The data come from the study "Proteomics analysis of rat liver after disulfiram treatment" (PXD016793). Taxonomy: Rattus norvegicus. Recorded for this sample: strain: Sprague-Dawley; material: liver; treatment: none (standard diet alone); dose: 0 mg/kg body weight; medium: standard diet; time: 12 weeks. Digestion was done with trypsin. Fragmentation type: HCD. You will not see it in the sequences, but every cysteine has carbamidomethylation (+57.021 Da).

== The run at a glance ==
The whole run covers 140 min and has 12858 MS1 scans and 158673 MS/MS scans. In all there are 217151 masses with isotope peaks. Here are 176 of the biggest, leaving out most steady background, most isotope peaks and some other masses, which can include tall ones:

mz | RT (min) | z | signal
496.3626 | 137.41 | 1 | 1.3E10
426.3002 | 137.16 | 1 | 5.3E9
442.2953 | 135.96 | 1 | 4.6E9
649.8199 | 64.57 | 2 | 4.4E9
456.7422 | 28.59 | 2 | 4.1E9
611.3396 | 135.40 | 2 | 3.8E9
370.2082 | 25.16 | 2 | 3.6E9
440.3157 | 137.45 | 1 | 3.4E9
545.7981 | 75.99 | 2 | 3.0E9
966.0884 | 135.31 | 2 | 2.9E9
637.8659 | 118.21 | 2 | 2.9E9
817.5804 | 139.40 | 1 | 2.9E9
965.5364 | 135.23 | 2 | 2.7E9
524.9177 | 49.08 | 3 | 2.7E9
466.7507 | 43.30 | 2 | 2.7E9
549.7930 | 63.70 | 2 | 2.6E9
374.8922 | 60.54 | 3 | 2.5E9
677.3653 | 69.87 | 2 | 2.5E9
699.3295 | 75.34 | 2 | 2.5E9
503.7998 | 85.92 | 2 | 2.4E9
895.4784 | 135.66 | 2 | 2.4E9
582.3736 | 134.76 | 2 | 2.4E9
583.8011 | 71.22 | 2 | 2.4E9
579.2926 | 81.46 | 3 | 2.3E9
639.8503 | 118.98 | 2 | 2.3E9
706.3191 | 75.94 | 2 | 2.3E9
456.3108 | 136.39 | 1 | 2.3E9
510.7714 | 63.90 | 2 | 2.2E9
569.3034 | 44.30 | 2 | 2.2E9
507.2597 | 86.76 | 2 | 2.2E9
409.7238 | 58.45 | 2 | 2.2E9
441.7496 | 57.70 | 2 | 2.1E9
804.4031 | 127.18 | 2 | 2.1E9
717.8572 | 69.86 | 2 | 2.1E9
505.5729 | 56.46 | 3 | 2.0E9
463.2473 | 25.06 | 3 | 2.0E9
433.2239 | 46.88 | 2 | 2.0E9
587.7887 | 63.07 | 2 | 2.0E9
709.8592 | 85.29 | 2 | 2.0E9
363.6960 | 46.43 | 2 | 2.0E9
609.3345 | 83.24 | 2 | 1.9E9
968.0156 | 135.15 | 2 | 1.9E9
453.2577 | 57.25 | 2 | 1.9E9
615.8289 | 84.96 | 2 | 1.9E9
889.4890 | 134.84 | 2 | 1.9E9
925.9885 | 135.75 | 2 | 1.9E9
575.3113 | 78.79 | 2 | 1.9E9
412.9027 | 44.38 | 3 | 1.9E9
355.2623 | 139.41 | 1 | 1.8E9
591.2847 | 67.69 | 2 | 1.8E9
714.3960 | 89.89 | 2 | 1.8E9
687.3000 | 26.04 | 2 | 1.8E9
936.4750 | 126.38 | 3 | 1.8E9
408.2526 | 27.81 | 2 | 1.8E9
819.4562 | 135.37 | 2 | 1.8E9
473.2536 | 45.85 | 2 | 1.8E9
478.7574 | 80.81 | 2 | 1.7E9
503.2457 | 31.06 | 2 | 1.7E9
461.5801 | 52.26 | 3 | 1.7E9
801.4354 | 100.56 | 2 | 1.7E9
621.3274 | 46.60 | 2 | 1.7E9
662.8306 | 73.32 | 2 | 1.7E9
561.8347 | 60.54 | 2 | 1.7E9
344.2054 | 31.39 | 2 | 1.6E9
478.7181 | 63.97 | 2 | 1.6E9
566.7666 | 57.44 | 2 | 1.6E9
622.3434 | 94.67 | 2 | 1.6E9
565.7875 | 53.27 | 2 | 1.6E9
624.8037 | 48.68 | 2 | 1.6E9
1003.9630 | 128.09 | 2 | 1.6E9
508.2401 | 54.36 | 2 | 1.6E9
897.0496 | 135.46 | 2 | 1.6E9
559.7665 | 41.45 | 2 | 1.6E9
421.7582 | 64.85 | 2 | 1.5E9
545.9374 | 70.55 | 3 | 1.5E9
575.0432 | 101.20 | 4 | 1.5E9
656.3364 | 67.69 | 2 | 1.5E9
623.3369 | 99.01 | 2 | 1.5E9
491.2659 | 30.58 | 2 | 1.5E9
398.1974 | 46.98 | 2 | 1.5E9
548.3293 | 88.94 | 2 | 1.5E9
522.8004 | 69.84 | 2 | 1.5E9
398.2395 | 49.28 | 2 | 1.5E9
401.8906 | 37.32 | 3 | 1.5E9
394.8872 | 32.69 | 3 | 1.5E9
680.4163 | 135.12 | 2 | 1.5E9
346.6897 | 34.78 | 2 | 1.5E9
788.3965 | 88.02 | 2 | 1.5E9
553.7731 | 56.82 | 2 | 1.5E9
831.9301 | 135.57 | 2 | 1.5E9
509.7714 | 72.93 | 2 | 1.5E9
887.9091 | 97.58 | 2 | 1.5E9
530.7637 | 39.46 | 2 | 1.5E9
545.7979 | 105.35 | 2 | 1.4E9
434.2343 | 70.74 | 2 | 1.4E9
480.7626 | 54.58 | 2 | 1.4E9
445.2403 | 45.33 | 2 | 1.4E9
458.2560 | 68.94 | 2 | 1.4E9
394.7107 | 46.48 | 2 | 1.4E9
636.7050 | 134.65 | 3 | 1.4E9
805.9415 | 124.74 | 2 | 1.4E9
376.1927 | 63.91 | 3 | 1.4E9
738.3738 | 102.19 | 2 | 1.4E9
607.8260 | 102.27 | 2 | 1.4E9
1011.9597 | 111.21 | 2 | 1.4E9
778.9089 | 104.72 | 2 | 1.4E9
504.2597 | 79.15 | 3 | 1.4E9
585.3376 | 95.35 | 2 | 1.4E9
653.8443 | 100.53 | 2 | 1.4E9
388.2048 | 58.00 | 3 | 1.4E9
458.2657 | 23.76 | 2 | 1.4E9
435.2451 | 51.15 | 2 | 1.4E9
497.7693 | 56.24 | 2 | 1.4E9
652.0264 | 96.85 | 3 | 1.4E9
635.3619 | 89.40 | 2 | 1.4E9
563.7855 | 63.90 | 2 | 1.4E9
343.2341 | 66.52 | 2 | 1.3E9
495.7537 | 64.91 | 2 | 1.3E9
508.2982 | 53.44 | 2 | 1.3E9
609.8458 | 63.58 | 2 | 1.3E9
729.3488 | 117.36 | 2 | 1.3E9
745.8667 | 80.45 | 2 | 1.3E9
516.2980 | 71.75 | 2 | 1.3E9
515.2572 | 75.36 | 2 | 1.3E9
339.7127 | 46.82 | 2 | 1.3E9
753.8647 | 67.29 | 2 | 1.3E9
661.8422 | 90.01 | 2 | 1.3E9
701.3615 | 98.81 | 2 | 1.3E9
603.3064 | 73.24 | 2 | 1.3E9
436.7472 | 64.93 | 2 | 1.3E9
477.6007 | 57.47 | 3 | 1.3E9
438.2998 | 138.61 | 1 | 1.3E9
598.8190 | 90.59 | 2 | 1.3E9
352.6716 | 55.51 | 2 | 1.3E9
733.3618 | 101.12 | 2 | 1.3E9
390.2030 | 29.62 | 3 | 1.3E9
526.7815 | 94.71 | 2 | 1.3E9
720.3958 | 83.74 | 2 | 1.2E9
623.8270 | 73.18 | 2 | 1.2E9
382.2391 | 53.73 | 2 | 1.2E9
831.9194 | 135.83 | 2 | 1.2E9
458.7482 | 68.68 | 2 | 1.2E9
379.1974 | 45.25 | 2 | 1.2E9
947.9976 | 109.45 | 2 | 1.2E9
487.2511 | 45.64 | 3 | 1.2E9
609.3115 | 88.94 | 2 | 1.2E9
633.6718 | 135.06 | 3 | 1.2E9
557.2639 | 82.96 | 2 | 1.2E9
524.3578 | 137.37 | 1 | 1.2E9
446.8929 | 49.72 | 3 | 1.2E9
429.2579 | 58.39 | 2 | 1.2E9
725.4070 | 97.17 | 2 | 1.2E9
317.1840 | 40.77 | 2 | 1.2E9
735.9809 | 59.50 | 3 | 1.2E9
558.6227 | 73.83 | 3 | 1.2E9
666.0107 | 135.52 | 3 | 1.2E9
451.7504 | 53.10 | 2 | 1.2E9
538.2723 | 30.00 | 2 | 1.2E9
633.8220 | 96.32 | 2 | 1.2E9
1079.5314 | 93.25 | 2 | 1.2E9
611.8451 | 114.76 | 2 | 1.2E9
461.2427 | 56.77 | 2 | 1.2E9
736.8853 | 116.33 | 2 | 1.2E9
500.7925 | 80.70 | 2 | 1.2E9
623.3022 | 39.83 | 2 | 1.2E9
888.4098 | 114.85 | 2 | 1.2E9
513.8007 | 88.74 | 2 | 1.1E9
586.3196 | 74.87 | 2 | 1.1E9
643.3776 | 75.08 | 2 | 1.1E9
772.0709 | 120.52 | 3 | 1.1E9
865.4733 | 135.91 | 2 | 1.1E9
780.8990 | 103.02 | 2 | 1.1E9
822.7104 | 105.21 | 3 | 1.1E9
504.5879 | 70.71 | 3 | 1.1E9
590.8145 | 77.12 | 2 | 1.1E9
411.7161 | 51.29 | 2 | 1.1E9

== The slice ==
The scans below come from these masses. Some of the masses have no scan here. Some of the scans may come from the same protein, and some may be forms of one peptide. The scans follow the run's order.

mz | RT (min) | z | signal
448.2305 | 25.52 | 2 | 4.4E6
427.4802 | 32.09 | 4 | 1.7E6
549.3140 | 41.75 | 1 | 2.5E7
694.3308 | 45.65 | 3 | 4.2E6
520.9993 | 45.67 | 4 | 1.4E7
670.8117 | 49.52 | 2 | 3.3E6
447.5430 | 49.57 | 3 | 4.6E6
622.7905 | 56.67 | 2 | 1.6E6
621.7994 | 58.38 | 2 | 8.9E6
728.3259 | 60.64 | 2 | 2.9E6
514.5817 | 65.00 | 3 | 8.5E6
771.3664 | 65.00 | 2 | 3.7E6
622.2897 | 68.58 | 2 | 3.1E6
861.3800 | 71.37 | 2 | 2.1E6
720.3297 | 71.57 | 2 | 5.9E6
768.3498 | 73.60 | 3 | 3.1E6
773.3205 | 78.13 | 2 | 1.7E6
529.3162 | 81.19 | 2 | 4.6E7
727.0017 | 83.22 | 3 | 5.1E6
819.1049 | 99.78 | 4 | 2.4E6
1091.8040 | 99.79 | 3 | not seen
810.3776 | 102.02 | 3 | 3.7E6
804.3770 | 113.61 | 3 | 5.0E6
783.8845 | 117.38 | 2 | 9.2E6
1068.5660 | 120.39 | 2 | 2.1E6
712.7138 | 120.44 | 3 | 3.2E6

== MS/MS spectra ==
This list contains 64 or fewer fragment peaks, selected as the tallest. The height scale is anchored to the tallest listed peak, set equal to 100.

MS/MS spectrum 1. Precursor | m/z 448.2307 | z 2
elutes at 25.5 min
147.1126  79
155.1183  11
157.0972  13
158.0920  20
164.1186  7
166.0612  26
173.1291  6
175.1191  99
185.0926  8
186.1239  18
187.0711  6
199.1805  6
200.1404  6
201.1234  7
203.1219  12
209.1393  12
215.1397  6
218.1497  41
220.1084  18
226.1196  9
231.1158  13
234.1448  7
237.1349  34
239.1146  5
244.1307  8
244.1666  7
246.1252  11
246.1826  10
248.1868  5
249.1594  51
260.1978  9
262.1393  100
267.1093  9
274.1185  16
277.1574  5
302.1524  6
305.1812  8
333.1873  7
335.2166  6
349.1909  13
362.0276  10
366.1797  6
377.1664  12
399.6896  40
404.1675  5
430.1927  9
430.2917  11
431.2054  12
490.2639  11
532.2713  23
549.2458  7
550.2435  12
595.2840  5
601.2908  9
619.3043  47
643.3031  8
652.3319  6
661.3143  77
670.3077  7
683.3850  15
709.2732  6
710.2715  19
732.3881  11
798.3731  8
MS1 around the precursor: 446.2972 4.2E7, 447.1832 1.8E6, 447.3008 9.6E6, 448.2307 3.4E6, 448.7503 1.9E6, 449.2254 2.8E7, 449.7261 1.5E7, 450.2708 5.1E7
Peaks accounted for: 147.1126 y1, 249.1594 a2, 619.3043 y6, 218.1497 y2, 490.2639 y5, 732.3881 y7, 601.2908 y6-H2O, 305.1812 y3, 201.1234 y2-NH3, 200.1404 y2-H2O, 277.1574 b2
Top candidate: YIEGQSAK (good, 90%)
From: Complement factor H (Cfh, Q91YB6)
Likely also present: VHEEIDR [z=2] - 175.1191 y1, 237.1349 b2, 366.1797 b3, 532.2713 y4, 661.3143 y5, 798.3731 y6

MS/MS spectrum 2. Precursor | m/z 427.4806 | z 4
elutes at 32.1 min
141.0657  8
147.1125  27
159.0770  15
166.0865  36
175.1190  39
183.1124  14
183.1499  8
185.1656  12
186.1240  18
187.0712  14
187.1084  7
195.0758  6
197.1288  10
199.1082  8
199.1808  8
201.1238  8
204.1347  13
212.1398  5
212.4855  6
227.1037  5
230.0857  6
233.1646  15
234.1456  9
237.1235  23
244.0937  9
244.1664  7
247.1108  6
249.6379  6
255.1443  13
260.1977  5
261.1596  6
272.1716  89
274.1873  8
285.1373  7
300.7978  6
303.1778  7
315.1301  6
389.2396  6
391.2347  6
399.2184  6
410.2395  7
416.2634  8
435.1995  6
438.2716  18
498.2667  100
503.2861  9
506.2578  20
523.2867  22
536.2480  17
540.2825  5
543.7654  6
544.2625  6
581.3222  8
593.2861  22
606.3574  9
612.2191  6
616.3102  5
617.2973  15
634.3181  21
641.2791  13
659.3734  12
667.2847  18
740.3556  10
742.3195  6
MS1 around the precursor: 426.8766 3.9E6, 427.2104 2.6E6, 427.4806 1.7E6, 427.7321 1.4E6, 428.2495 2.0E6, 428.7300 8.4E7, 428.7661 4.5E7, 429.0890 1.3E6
Peaks accounted for: 147.1125 y1, 659.3734 y6, 503.2861 y4, 389.2396 y3, 260.1977 y2
Top candidate: GATYGKPVHHGVNQ(deam)LK (tentative, 45%); alternatively GATYGKPVHHGVN(deam)QLK (speculative, 15%)
Localization is not certain.
From: Large ribosomal subunit protein eL15 (Rpl15, P61314), if the peptide is right

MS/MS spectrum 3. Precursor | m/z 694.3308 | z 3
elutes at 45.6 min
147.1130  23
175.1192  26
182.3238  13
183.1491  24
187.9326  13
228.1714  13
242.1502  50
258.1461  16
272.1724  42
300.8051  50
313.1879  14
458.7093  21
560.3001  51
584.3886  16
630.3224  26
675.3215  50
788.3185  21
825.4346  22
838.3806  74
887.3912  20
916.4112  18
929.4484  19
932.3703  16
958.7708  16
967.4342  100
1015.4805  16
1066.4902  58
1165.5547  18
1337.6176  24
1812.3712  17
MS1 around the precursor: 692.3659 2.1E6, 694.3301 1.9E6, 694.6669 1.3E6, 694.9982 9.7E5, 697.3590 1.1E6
Peaks accounted for: 967.4342 y7, 838.3806 y6, 1066.4902 y8, 560.3001 y4, 675.3215 y5, 272.1724 y2, 175.1192 y1, 1337.6176 y11, 458.7093 b8^2, 1165.5547 y9, 916.4112 b8, 1015.4805 b9, 228.1714 b2
Top candidate: KVEYSHGDVVEYDCKPR (firm, 99%)
From: Complement factor H (Cfh, Q91YB6)

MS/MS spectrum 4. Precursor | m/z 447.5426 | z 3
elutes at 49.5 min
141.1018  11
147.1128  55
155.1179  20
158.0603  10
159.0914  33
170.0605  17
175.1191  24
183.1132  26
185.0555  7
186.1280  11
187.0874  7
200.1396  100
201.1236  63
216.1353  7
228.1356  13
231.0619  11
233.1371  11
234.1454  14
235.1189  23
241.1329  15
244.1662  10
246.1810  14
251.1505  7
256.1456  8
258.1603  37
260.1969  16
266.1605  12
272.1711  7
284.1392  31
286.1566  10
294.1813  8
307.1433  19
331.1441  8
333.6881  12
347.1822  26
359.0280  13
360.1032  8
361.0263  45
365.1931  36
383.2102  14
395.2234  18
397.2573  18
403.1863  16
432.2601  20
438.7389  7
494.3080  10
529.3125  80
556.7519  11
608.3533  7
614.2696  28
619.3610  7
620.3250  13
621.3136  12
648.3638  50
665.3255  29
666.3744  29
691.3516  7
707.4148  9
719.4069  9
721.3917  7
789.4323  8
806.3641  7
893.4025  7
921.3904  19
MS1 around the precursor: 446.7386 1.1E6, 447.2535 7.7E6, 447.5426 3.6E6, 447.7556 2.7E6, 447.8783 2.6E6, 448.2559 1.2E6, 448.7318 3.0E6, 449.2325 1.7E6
Peaks accounted for: 201.1236 a2, 147.1128 y1, 614.2696 y9^2, 307.1433 y2, 556.7519 y8^2
Top candidate: IDDEIRYECK (good, 90%)
From: Complement factor H (Cfh, Q91YB6)
Likely also present: NIHPWVK [z=2] - 228.1356 b2, 246.1810 y2, 365.1931 b3, 432.2601 y3, 529.3125 y4, 666.3744 y5

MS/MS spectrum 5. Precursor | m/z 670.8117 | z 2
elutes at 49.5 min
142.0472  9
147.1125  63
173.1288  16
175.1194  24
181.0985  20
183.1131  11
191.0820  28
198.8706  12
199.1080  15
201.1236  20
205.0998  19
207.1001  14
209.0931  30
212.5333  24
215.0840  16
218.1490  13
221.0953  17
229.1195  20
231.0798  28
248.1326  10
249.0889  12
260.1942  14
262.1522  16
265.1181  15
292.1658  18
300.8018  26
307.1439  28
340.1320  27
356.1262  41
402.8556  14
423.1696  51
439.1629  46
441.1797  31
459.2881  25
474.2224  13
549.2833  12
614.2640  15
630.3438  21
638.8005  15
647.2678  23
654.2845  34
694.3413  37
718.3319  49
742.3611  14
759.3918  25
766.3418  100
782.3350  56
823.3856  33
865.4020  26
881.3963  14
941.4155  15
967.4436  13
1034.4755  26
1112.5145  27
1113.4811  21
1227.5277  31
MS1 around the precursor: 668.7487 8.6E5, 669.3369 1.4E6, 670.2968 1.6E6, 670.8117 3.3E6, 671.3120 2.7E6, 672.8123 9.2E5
The same neutral mass as scan 4, at another charge and at about the same time. The peaks in common include that scan's y1, y2 and y9^2.
Peaks accounted for: 147.1125 y1, 1227.5277 y9, 307.1439 y2, 1112.5145 y8, 1034.4755 b8, 201.1236 a2, 229.1195 b2, 614.2640 y9^2, 742.3611 b6
Top candidate: IDDEIRYECK (good, 95%)
From: Complement factor H (Cfh, Q91YB6)

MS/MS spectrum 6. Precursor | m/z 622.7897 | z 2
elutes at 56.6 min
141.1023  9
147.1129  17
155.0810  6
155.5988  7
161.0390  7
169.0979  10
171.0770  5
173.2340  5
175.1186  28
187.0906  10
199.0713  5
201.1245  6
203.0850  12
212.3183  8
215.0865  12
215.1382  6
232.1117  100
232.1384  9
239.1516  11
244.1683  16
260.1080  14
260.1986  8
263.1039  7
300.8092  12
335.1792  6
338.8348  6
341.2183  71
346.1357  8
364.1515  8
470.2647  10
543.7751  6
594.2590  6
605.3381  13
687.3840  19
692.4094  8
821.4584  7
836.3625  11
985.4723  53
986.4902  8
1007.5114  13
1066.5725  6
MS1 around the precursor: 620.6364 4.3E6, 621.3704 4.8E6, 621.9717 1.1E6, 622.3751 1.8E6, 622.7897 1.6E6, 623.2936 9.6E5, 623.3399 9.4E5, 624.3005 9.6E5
Peaks accounted for: 232.1117 a2, 341.2183 y3, 985.4723 y9, 147.1129 y1, 244.1683 y2, 260.1080 b2, 470.2647 y4
Top candidate: CVGGQWSEPPK (firm, 99%)
From: Complement factor H (Cfh, Q91YB6)

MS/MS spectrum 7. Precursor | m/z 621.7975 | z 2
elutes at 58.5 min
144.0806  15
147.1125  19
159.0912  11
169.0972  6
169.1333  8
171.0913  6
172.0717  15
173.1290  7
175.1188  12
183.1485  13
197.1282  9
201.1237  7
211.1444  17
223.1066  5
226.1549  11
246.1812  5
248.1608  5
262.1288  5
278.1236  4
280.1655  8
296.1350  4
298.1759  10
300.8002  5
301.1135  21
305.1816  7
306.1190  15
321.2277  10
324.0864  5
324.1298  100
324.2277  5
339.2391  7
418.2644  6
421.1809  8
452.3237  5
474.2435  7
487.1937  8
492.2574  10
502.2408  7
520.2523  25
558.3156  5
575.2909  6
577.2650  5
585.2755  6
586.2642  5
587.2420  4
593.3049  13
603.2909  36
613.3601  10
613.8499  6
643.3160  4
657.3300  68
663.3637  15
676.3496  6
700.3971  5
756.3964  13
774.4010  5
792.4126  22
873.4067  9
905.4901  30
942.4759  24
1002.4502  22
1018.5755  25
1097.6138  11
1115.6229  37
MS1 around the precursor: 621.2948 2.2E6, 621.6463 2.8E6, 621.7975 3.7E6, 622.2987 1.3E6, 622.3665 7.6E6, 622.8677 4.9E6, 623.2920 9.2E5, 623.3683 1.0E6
Peaks accounted for: 657.3300 y6, 942.4759 y8, 301.1135 b3, 172.0717 b2, 756.3964 y7, 175.1188 y1, 159.0912 imm. W, 487.1937 b4, 586.2642 b5
Top candidate: NGEWVPSNPSR (firm, 99%)
From: Complement factor H (Cfh, Q91YB6)

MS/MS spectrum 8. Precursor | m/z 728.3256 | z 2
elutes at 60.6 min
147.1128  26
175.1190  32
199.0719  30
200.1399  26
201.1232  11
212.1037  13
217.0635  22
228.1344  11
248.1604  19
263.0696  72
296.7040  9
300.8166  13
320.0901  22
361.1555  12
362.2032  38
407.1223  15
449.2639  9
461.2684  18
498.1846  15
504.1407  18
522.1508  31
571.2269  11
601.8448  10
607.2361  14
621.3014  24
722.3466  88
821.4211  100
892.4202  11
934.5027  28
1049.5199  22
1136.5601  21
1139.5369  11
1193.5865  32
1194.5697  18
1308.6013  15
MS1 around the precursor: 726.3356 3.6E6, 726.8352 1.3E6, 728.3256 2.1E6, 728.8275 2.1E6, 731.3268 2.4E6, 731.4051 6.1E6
Peaks accounted for: 821.4211 y7, 722.3466 y6, 263.0696 b2, 362.2032 y3, 1193.5865 y11, 522.1508 b5, 199.0719 b2-CH4SO, 934.5027 y8, 147.1128 y1, 621.3014 y5, 1049.5199 y9, 320.0901 b3, 1136.5601 y10, 248.1604 y2, 504.1407 b5-H2O, 461.2684 y4, 407.1223 b4, 1308.6013 y12, 361.1555 VTC internal, 201.1232 VT internal
Top candidate: M(ox)DGSDIVTCVNTK (firm, 99%)
From: Complement factor H (Cfh, Q91YB6)

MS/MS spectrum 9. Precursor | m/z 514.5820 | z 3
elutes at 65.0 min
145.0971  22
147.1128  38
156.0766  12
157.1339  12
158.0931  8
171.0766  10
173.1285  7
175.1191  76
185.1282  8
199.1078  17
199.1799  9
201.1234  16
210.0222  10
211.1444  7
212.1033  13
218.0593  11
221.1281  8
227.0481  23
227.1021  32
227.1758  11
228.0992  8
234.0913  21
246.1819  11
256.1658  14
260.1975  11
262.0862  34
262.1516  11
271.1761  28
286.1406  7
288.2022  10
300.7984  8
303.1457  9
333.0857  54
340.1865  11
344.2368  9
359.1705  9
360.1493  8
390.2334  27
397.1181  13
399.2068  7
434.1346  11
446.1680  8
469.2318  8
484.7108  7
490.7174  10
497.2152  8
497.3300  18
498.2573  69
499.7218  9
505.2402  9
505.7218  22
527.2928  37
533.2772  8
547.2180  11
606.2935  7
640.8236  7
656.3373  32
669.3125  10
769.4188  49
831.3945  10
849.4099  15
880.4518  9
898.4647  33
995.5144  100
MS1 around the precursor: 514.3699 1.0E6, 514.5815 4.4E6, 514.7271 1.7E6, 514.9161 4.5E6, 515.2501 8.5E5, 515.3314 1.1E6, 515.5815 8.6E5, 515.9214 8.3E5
Peaks accounted for: 995.5144 y9, 498.2573 y9^2, 333.0857 CGD internal, 769.4188 y7, 147.1128 y1, 527.2928 y5, 262.0862 b2, 898.4647 y8, 656.3373 y6, 227.1021 PE internal, 390.2334 y4, 234.0913 a2, 199.1078 PE-CO internal, 340.1865 LPE internal, 547.2180 b5, 434.1346 b4, 218.0593 CG internal, 246.1819 y2, 880.4518 y8-H2O, 469.2318 PELE internal, 446.1680 CGDL internal, 211.1444 LP internal, 640.8236 y12^2, 286.1406 GDL internal
Top candidate: TCGDLPELEHGSVK (firm, 99%)
From: Complement factor H (Cfh, Q91YB6)

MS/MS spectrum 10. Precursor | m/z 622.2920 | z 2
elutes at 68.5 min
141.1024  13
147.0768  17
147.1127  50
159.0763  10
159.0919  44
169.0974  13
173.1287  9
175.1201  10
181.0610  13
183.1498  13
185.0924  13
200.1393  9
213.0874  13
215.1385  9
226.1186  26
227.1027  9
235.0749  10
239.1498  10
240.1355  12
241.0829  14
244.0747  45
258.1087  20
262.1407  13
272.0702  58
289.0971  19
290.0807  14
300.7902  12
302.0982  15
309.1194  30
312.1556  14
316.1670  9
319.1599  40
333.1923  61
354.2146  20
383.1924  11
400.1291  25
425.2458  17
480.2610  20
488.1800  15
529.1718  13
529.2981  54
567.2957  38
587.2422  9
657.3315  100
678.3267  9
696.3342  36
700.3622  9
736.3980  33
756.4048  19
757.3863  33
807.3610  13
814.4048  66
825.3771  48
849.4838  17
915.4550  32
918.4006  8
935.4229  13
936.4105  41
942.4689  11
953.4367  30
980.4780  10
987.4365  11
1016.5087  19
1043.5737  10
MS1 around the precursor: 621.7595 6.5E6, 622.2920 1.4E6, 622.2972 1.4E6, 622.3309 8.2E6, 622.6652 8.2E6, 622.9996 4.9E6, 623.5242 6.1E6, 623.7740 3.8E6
Peaks accounted for: 657.3315 y6, 159.0919 imm. W, 756.4048 y7, 488.1800 b4, 302.0982 b3, 942.4689 y8, 175.1201 y1, 587.2422 b5
Top candidate: N(deam)GEWVPSNPSR (speculative, 35%)
From: Complement factor H (Cfh, Q91YB6), if the peptide is right

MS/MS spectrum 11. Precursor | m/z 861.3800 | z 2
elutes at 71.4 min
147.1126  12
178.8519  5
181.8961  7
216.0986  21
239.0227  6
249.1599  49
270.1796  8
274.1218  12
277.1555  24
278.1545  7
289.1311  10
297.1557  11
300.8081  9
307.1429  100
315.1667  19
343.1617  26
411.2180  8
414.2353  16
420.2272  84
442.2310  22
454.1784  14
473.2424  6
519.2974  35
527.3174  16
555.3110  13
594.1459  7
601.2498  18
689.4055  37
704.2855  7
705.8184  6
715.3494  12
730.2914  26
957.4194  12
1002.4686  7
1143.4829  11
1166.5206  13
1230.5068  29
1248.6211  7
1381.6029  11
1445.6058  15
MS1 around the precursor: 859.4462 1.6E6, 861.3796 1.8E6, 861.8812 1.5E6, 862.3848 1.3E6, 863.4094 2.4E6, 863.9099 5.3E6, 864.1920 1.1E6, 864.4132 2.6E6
Peaks accounted for: 307.1429 y2, 249.1599 a2, 1230.5068 y10, 730.2914 y5, 277.1555 b2, 216.0986 SQ internal, 601.2498 y4, 1445.6058 y12, 454.1784 y3, 1166.5206 y10-CH4SO, 147.1126 y1, 957.4194 y7, 1381.6029 y12-CH4SO, 1143.4829 y9, 289.1311 y2-H2O
Top candidate: IYSQSGENIEFM(ox)CK (firm, 99%)
From: Complement factor H (Cfh, Q91YB6)

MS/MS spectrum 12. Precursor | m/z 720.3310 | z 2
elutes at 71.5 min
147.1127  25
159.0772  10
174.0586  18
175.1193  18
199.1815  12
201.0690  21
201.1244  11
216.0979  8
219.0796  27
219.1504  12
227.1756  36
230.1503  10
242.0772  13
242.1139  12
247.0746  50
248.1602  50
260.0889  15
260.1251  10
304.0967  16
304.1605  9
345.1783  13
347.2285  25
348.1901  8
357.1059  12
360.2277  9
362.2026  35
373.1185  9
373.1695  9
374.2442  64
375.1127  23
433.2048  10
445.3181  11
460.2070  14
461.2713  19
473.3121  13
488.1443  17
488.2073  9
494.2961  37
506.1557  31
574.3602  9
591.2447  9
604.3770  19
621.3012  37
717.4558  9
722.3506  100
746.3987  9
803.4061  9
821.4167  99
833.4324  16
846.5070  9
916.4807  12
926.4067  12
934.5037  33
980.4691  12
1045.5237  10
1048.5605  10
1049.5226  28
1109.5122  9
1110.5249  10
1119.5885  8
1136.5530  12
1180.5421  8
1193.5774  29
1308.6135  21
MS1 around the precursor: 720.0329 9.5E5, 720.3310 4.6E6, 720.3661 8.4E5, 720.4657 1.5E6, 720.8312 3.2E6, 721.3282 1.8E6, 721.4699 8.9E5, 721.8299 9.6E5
Against scan 8, this peptide measures about 15.99 Da lighter. The peaks in common include that scan's y5, y6, y7, y8, y9, y10, y11 and y12. Moved by the same mass: scan 8's b2 to 247.0746, b3 to 304.0967, b5 to 506.1557.
Peaks accounted for: 722.3506 y6, 821.4167 y7, 248.1602 y2, 247.0746 b2, 621.3012 y5, 362.2026 y3, 934.5037 y8, 506.1557 b5, 1193.5774 y11, 1049.5226 y9, 219.0796 a2, 147.1127 y1, 375.1127 DGSD internal, 1308.6135 y12, 461.2713 y4, 488.1443 b5-H2O, 304.0967 b3, 260.0889 DGS internal, 242.0772 DGS-H2O internal, 345.1783 y3-NH3, 1136.5530 y10, 916.4807 y8-H2O, 201.1244 VT internal, 230.1503 y2-H2O, 373.1185 b4-H2O, 373.1695 GSDI internal, 803.4061 y7-H2O, 216.0979 NT internal
Top candidate: MDGSDIVTCVNTK (firm, 99%)
From: Complement factor H (Cfh, Q91YB6)

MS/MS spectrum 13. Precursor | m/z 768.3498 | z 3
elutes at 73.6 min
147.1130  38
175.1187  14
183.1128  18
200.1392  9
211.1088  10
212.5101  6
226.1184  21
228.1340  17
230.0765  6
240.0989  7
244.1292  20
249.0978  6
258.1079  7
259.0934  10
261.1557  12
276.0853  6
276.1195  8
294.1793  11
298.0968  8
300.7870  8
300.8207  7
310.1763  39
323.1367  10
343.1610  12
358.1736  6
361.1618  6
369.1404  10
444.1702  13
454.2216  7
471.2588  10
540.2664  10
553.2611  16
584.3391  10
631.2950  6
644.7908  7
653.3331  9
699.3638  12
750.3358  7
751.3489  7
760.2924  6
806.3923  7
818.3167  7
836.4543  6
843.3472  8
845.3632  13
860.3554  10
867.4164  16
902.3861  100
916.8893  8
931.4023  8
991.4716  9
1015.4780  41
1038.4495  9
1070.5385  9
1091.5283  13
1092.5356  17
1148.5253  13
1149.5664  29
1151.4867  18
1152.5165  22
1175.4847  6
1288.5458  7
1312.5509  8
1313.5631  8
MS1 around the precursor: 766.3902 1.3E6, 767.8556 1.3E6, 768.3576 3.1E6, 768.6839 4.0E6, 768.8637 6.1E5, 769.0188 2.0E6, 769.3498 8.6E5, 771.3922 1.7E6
Peaks accounted for: 902.3861 y7, 1015.4780 y8, 310.1763 y2, 147.1130 y1, 1152.5165 y9, 244.1292 DK internal, 1151.4867 b9, 228.1340 b2, 553.2611 y4, 845.3632 y6, 699.3638 b6, 343.1610 b3, 860.3554 y13^2, 211.1088 b2-NH3, 584.3391 b5, 471.2588 b4, 1038.4495 y16^2, 991.4716 b8, 200.1392 a2, 1313.5631 y10 13C, 1312.5509 y10, 916.8893 y14^2, 298.0968 CH internal, 1288.5458 b10, 454.2216 b4-NH3, 644.7908 b10^2, 230.0765 ND internal, 358.1736 NDK internal
Top candidate: LNDKLDYECHIGYENEYK (firm, 99%)
From: Complement factor H (Cfh, Q91YB6)

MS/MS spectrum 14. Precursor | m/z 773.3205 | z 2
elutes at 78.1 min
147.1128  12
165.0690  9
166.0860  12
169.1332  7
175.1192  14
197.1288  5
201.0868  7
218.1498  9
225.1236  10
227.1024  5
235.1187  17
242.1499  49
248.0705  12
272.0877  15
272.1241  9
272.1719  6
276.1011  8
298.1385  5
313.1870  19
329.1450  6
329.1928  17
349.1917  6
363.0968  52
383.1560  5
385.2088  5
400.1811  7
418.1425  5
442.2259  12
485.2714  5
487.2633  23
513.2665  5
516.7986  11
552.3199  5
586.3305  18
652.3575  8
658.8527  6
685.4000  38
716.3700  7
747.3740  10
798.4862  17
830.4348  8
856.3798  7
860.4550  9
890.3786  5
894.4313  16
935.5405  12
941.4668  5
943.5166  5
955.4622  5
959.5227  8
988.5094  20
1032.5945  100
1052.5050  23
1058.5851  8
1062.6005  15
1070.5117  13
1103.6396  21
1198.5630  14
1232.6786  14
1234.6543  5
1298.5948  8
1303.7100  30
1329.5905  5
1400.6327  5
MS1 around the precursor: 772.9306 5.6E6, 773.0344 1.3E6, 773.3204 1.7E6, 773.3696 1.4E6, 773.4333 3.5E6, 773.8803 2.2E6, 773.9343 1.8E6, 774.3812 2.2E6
Peaks accounted for: 363.0968 b3, 1052.5050 y9, 988.5094 y9-CH4SO, 248.0705 b2, 147.1128 y1, 1298.5948 y11, 856.3798 y7, 955.4622 y8
Top candidate: SCDMPVFENAM(ox)TK (good, 90%)
From: Complement factor H (Cfh, Q91YB6)
Likely also present: LQAEAPHIVVGTPGR [z=2] - 175.1192 y1, 242.1499 b2, 313.1870 b3, 329.1928 y3, 442.2259 b4, 487.2633 y5, 513.2665 b5, 586.3305 y6, 685.4000 y7, 747.3740 b7, 798.4862 y8, 935.5405 y9, 1032.5945 y10, 1232.6786 y12, 1303.7100 y13

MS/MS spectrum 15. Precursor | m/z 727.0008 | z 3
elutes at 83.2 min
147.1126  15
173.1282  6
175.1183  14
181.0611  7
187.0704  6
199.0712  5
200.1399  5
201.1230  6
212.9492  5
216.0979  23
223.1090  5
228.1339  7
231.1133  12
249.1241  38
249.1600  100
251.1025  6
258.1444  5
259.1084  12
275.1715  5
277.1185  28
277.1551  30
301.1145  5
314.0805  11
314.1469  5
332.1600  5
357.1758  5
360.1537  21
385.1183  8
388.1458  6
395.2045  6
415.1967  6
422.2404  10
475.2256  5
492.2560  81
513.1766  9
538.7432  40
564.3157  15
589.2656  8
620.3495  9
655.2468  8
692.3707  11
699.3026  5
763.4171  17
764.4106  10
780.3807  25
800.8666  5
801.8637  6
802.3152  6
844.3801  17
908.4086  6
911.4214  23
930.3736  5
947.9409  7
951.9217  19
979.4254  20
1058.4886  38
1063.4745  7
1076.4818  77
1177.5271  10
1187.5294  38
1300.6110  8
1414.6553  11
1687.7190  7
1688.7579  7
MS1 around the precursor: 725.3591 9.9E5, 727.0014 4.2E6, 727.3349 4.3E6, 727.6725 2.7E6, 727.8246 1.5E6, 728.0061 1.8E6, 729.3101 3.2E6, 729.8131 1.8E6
Against scan 11, the neutral mass is about 457.24 Da heavier. Recurring here: scan 11's b2. Moved by the same mass: that scan's y3 to 911.4214 (y7 here), y4 to 1058.4886 (y8 here), y5 to 1187.5294 (y9 here), y7 to 1414.6553 (y11 here).
Peaks accounted for: 249.1600 a2, 492.2560 y4, 249.1241 EF-CO internal, 1187.5294 y9, 1058.4886 y8, 277.1551 b2, 277.1185 EF internal, 780.3807 y6, 911.4214 y7, 216.0979 SQ internal, 951.9217 y16^2, 844.3801 b14^2, 175.1183 y1, 259.1084 EF-H2O internal, 1414.6553 y11, 620.3495 y5, 1300.6110 y10, 228.1339 NI internal, 908.4086 y15^2, 187.0704 GE internal, 395.2045 y3, 388.1458 SGEN internal, 251.1025 YS internal, 800.8666 y13^2, 301.1145 GEN internal, 223.1090 YS-CO internal, 200.1399 NI-CO internal, 357.1758 ENI internal
Top candidate: IYSQSGENIEFMCKPGYR (firm, 99%)
From: Complement factor H (Cfh, Q91YB6)

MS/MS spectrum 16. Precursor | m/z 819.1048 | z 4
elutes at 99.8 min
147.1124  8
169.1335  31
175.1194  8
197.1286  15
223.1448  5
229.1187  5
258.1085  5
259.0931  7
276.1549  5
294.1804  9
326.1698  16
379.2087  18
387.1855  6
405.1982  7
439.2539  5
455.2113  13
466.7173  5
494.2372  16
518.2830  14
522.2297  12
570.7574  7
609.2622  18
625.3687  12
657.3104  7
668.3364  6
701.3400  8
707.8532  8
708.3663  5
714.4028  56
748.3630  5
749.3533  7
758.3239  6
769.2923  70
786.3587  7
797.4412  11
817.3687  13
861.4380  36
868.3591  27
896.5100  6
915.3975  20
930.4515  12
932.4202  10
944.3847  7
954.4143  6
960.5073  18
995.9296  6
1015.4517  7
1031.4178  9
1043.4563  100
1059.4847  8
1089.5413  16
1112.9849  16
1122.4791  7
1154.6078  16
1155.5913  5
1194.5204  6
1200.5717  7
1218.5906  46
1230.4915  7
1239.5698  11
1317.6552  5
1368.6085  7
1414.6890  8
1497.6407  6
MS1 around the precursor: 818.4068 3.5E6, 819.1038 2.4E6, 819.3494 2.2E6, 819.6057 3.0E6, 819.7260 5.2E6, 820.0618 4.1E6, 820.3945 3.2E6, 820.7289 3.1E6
Peaks accounted for: 769.2923 y6, 868.3591 y7, 379.2087 y3, 609.2622 y5, 1112.9849 b20-H2O^2, 494.2372 y4, 817.3687 b7, 930.4515 b8, 1031.4178 y8, 1059.4847 b9, 175.1194 y1, 1194.5204 b21-H2O^2, 995.9296 b18-H2O^2, 954.4143 b17^2
Top candidate: SSEERDLIESSSYEHGTTFSYVCDDGFR (good, 90%)
From: Complement factor H (Cfh, Q91YB6)
Likely also present: VWAHYEEQPVEEVM(ox)PVLEEK [z=3] - 147.1124 y1, 276.1549 y2, 405.1982 y3, 518.2830 y4, 657.3104 b5, 714.4028 y6, 786.3587 b6, 861.4380 y7, 915.3975 b7, 960.5073 y8, 1043.4563 b8, 1089.5413 y9, 1218.5906 y10, 1239.5698 b10, 1317.6552 y11

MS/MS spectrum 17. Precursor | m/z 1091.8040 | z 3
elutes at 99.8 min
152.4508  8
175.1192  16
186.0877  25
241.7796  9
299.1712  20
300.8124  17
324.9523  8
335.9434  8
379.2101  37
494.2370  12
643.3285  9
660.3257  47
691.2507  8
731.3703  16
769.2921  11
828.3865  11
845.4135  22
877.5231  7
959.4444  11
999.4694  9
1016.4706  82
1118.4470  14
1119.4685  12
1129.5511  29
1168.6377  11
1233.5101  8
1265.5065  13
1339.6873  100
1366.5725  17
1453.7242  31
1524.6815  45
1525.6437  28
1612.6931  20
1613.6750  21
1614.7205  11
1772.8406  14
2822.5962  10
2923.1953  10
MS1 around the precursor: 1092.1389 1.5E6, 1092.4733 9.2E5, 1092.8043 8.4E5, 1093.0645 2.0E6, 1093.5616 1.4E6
The same neutral mass as scan 16, in a different charge state and at about the same time. Recurring here: scan 16's y1, y3, y4 and y6.
Peaks accounted for: 379.2101 y3, 1612.6931 b14, 1366.5725 y11, 175.1192 y1, 1118.4470 y9, 1265.5065 y10, 494.2370 y4, 769.2921 y6
Top candidate: SSEERDLIESSSYEHGTTFSYVCDDGFR (good, 90%)
From: Complement factor H (Cfh, Q91YB6)
Likely also present: GQILTM(ox)ANPIIGNGGAPDTTAR [z=2] - 186.0877 b2, 299.1712 b3, 660.3257 y6, 731.3703 b7, 845.4135 b8, 1016.4706 y11, 1129.5511 y12, 1168.6377 b11, 1339.6873 y14

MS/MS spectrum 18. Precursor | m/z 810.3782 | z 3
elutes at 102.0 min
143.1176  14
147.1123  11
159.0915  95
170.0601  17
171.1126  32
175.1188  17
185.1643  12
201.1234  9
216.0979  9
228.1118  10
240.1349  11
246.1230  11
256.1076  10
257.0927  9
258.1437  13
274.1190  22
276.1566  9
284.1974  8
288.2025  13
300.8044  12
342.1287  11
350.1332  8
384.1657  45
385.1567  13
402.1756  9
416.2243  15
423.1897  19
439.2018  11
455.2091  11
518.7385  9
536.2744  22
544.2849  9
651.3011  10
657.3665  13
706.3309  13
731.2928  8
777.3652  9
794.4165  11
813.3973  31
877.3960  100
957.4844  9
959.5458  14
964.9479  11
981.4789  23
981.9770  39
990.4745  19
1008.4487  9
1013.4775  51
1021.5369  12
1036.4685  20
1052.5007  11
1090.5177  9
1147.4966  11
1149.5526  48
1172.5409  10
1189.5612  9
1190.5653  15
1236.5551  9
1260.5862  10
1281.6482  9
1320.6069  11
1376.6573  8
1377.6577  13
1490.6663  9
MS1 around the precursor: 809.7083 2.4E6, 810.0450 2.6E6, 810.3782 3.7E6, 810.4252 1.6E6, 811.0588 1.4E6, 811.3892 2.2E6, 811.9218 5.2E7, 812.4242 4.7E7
Peaks accounted for: 877.3960 y7, 159.0915 imm. W, 1013.4775 y17^2, 384.1657 b3-H2O, 981.9770 y17-CH4SO^2 13C, 813.3973 y7-CH4SO, 981.4789 y17-CH4SO^2, 536.2744 y4, 274.1190 b2, 990.4745 y8, 423.1897 y3, 258.1437 y2-H2O, 706.3309 PPTCLH internal, 964.9479 y16^2, 439.2018 y7^2, 342.1287 PED internal, 147.1123 y1, 246.1230 a2, 1320.6069 y11, 651.3011 y5, 256.1076 b2-H2O, 402.1756 b3, 276.1566 y2, 216.0979 SQ internal, 777.3652 y13-NH3^2, 731.2928 PEDIM(ox)E internal
Top candidate: WSQPPTCLHACVIPEDIM(ox)EK at M+2 (firm, 99%)
From: Complement factor H (Cfh, Q91YB6)

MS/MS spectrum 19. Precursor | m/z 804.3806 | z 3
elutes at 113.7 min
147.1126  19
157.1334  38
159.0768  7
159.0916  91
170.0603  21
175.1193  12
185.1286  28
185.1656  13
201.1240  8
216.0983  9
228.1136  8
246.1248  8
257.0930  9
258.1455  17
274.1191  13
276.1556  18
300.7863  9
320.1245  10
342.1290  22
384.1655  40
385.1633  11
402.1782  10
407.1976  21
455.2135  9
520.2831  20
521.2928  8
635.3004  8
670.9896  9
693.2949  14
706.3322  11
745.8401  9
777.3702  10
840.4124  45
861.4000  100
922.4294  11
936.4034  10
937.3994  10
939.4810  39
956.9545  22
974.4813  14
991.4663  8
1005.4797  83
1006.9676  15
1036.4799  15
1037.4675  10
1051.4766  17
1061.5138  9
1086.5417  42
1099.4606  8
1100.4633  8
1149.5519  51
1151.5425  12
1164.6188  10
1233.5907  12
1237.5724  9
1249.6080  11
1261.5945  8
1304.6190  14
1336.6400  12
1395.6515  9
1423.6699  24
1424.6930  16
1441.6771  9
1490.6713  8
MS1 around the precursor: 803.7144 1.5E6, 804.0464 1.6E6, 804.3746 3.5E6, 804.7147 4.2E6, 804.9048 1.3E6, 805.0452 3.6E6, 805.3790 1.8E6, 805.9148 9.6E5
Peaks accounted for: 861.4000 y7, 159.0916 imm. W, 1005.4797 y17^2, 384.1655 b3-H2O, 1423.6699 y12-H2O, 956.9545 y16^2, 342.1290 PED internal, 407.1976 y3, 520.2831 y4, 147.1126 y1, 276.1556 y2, 258.1455 y2-H2O, 1304.6190 y11, 974.4813 y8, 274.1191 b2, 1233.5907 y10, 706.3322 PPTCLH internal, 402.1782 b3, 455.2135 IPED internal, 1441.6771 y12, 216.0983 SQ internal, 246.1248 a2, 635.3004 y5
Top candidate: WSQPPTCLHACVIPEDIMEK (firm, 99%)
From: Complement factor H (Cfh, Q91YB6)
Likely also present: AISSYFVSTMSSSIK [z=2] - 185.1286 b2, 521.2928 y5, 840.4124 y8, 939.4810 y9, 1249.6080 y11, 1336.6400 y12

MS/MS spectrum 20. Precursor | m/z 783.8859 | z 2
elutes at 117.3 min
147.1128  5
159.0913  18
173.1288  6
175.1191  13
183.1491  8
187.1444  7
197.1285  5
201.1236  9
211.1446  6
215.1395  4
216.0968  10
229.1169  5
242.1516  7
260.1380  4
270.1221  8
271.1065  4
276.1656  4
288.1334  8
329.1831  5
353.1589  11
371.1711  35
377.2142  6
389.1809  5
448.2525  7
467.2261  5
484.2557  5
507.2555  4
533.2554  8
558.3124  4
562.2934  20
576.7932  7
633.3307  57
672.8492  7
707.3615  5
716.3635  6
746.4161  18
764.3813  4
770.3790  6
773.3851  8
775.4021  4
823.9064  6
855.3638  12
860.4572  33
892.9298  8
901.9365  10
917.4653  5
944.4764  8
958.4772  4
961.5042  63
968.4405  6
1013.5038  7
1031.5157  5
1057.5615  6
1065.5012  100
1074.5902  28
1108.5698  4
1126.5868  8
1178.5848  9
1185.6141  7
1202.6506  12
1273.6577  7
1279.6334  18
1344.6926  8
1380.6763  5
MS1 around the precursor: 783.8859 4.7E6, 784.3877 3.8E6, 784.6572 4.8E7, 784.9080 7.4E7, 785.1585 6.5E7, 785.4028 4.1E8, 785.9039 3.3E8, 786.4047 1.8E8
Peaks accounted for: 1065.5012 y8, 371.1711 b3-H2O, 1279.6334 y10, 159.0913 imm. W, 175.1191 y1, 855.3638 y6, 1178.5848 y9, 288.1334 b2, 270.1221 b2-H2O, 533.2554 y8^2, 968.4405 y7, 389.1809 b3, 1380.6763 y11, 467.2261 y3, 484.2557 b4-H2O, 260.1380 a2
Top candidate: WTTLPICVEYER (firm, 99%)
From: Complement factor H (Cfh, Q91YB6)

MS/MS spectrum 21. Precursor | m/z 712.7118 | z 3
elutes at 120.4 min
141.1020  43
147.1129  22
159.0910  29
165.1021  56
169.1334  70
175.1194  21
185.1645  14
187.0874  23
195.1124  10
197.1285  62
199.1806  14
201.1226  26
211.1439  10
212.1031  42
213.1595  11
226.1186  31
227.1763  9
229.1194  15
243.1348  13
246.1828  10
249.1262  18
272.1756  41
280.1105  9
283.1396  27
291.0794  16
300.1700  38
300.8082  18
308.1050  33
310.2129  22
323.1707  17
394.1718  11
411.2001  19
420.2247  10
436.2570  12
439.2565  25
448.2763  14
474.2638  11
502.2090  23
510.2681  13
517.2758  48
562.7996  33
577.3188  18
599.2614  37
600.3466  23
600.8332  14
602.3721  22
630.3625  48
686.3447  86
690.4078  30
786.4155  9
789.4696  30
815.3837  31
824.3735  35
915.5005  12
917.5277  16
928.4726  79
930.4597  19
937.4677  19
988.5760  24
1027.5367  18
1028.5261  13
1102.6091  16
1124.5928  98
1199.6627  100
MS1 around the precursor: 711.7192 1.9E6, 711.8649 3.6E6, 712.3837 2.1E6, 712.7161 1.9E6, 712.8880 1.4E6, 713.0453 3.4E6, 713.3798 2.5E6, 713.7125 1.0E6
Peaks accounted for: 1199.6627 y11, 517.2758 PPPPQ internal, 630.3625 PPPPQI internal, 599.2614 b5, 824.3735 b7, 308.1050 b2, 690.4078 y6, 789.4696 y7, 283.1396 PNA internal, 988.5760 y9, 502.2090 b4, 600.3466 y11^2, 147.1129 y1, 937.4677 b8, 411.2001 PNAQ internal, 577.3188 y5, 323.1707 PPQ internal, 1102.6091 y10, 917.5277 y8, 448.2763 y4, 510.2681 PNAQV internal, 436.2570 PPQI internal, 420.2247 PPPQ internal, 246.1828 y2, 280.1105 a2
Top candidate: FCPPPPQIPNAQVIETTVK (firm, 99%)
From: Complement factor H (Cfh, Q91YB6)

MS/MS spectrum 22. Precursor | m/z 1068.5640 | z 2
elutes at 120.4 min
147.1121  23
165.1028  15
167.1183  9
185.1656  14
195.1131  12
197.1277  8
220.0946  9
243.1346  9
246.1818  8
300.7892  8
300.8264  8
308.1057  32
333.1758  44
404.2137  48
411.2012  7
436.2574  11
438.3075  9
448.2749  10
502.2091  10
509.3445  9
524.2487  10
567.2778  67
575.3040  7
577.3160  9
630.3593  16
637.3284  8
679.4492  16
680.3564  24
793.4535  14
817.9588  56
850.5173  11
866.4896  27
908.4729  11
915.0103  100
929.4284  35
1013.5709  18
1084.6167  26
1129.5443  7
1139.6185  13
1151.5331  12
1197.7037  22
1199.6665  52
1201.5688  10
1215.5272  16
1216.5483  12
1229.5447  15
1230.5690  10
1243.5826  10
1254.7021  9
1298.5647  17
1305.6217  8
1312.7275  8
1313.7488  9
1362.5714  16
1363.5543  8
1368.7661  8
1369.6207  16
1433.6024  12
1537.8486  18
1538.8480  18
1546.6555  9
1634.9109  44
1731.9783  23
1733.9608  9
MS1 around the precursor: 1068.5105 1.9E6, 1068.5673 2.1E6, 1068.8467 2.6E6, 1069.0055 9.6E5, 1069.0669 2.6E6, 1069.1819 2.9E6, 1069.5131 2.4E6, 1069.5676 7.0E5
Same neutral mass as scan 21, at another charge and at about the same time. Shared peaks include that scan's b2, b4, y1, y2, y4, y5 and y11.
Peaks accounted for: 915.0103 y17^2, 817.9588 y15^2, 1199.6665 y11, 1634.9109 y15, 308.1057 b2, 866.4896 y16^2, 1084.6167 y10-H2O, 1731.9783 y16, 147.1121 y1, 1538.8480 y14 13C, 1537.8486 y14, 630.3593 PPPPQI internal, 436.2574 PPQI internal, 448.2749 y4, 1201.5688 b11-H2O, 502.2091 b4, 577.3160 y5, 246.1818 y2, 1312.7275 y12, 411.2012 PNAQ internal
Top candidate: FCPPPPQIPNAQVIETTVK (firm, 99%)
From: Complement factor H (Cfh, Q91YB6)
Likely also present: KPVIAAVNGYALGGGCELAM(ox)M(ox)CDIIYAGEK [z=3] - 333.1758 y3, 404.2137 y4, 438.3075 b4, 509.3445 b5, 567.2778 y5, 679.4492 b7, 680.3564 y6, 850.5173 b9, 908.4729 y8, 1013.5709 b10, 1197.7037 b12, 1362.5714 y11, 1368.7661 b15, 1433.6024 y12

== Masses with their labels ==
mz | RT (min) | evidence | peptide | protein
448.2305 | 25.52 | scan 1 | YIEGQSAK | Cfh
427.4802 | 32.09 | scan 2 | GATYGKPVHHGVNQ(deam)LK (only a guess) | Rpl15, if the peptide is right
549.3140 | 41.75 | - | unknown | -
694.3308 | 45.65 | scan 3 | KVEYSHGDVVEYDCKPR | Cfh
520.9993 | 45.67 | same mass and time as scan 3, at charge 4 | KVEYSHGDVVEYDCKPR | Cfh
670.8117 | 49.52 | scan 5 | IDDEIRYECK | Cfh
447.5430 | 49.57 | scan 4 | IDDEIRYECK | Cfh
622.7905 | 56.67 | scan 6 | CVGGQWSEPPK | Cfh
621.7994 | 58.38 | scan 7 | NGEWVPSNPSR | Cfh
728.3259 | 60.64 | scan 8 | M(ox)DGSDIVTCVNTK | Cfh
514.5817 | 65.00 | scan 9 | TCGDLPELEHGSVK | Cfh
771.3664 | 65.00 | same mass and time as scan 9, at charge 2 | TCGDLPELEHGSVK | Cfh
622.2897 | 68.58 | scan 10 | N(deam)GEWVPSNPSR (only a guess) | Cfh, if the peptide is right
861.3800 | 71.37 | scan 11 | IYSQSGENIEFM(ox)CK | Cfh
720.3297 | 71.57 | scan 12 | MDGSDIVTCVNTK | Cfh
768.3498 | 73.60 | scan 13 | LNDKLDYECHIGYENEYK | Cfh
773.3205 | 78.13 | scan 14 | SCDMPVFENAM(ox)TK | Cfh
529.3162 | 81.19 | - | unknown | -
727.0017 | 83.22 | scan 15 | IYSQSGENIEFMCKPGYR | Cfh
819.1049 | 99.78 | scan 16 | SSEERDLIESSSYEHGTTFSYVCDDGFR | Cfh
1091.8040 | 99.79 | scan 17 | SSEERDLIESSSYEHGTTFSYVCDDGFR | Cfh
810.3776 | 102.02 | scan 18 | WSQPPTCLHACVIPEDIM(ox)EK at M+2 | Cfh
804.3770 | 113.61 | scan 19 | WSQPPTCLHACVIPEDIMEK | Cfh
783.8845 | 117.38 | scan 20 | WTTLPICVEYER | Cfh
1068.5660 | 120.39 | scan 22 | FCPPPPQIPNAQVIETTVK | Cfh
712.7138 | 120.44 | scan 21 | FCPPPPQIPNAQVIETTVK | Cfh

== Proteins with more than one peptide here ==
- Scans 1, 3, 4, 5, 6, 7, 8, 9, 11, 12, 13, 14, 15, 16, 17, 18, 19, 20, 21 and 22: 15 peptides of Complement factor H (Cfh, Q91YB6). These scans cover residues 68-78, 286-295, 406-413, 508-520, 528-545, 645-661, 677-702, 809-827, 885-912, 979-989, 1030-1042, 1164-1183 and 1196-1213 of its 1236 residues. Scan 10 may belong here too.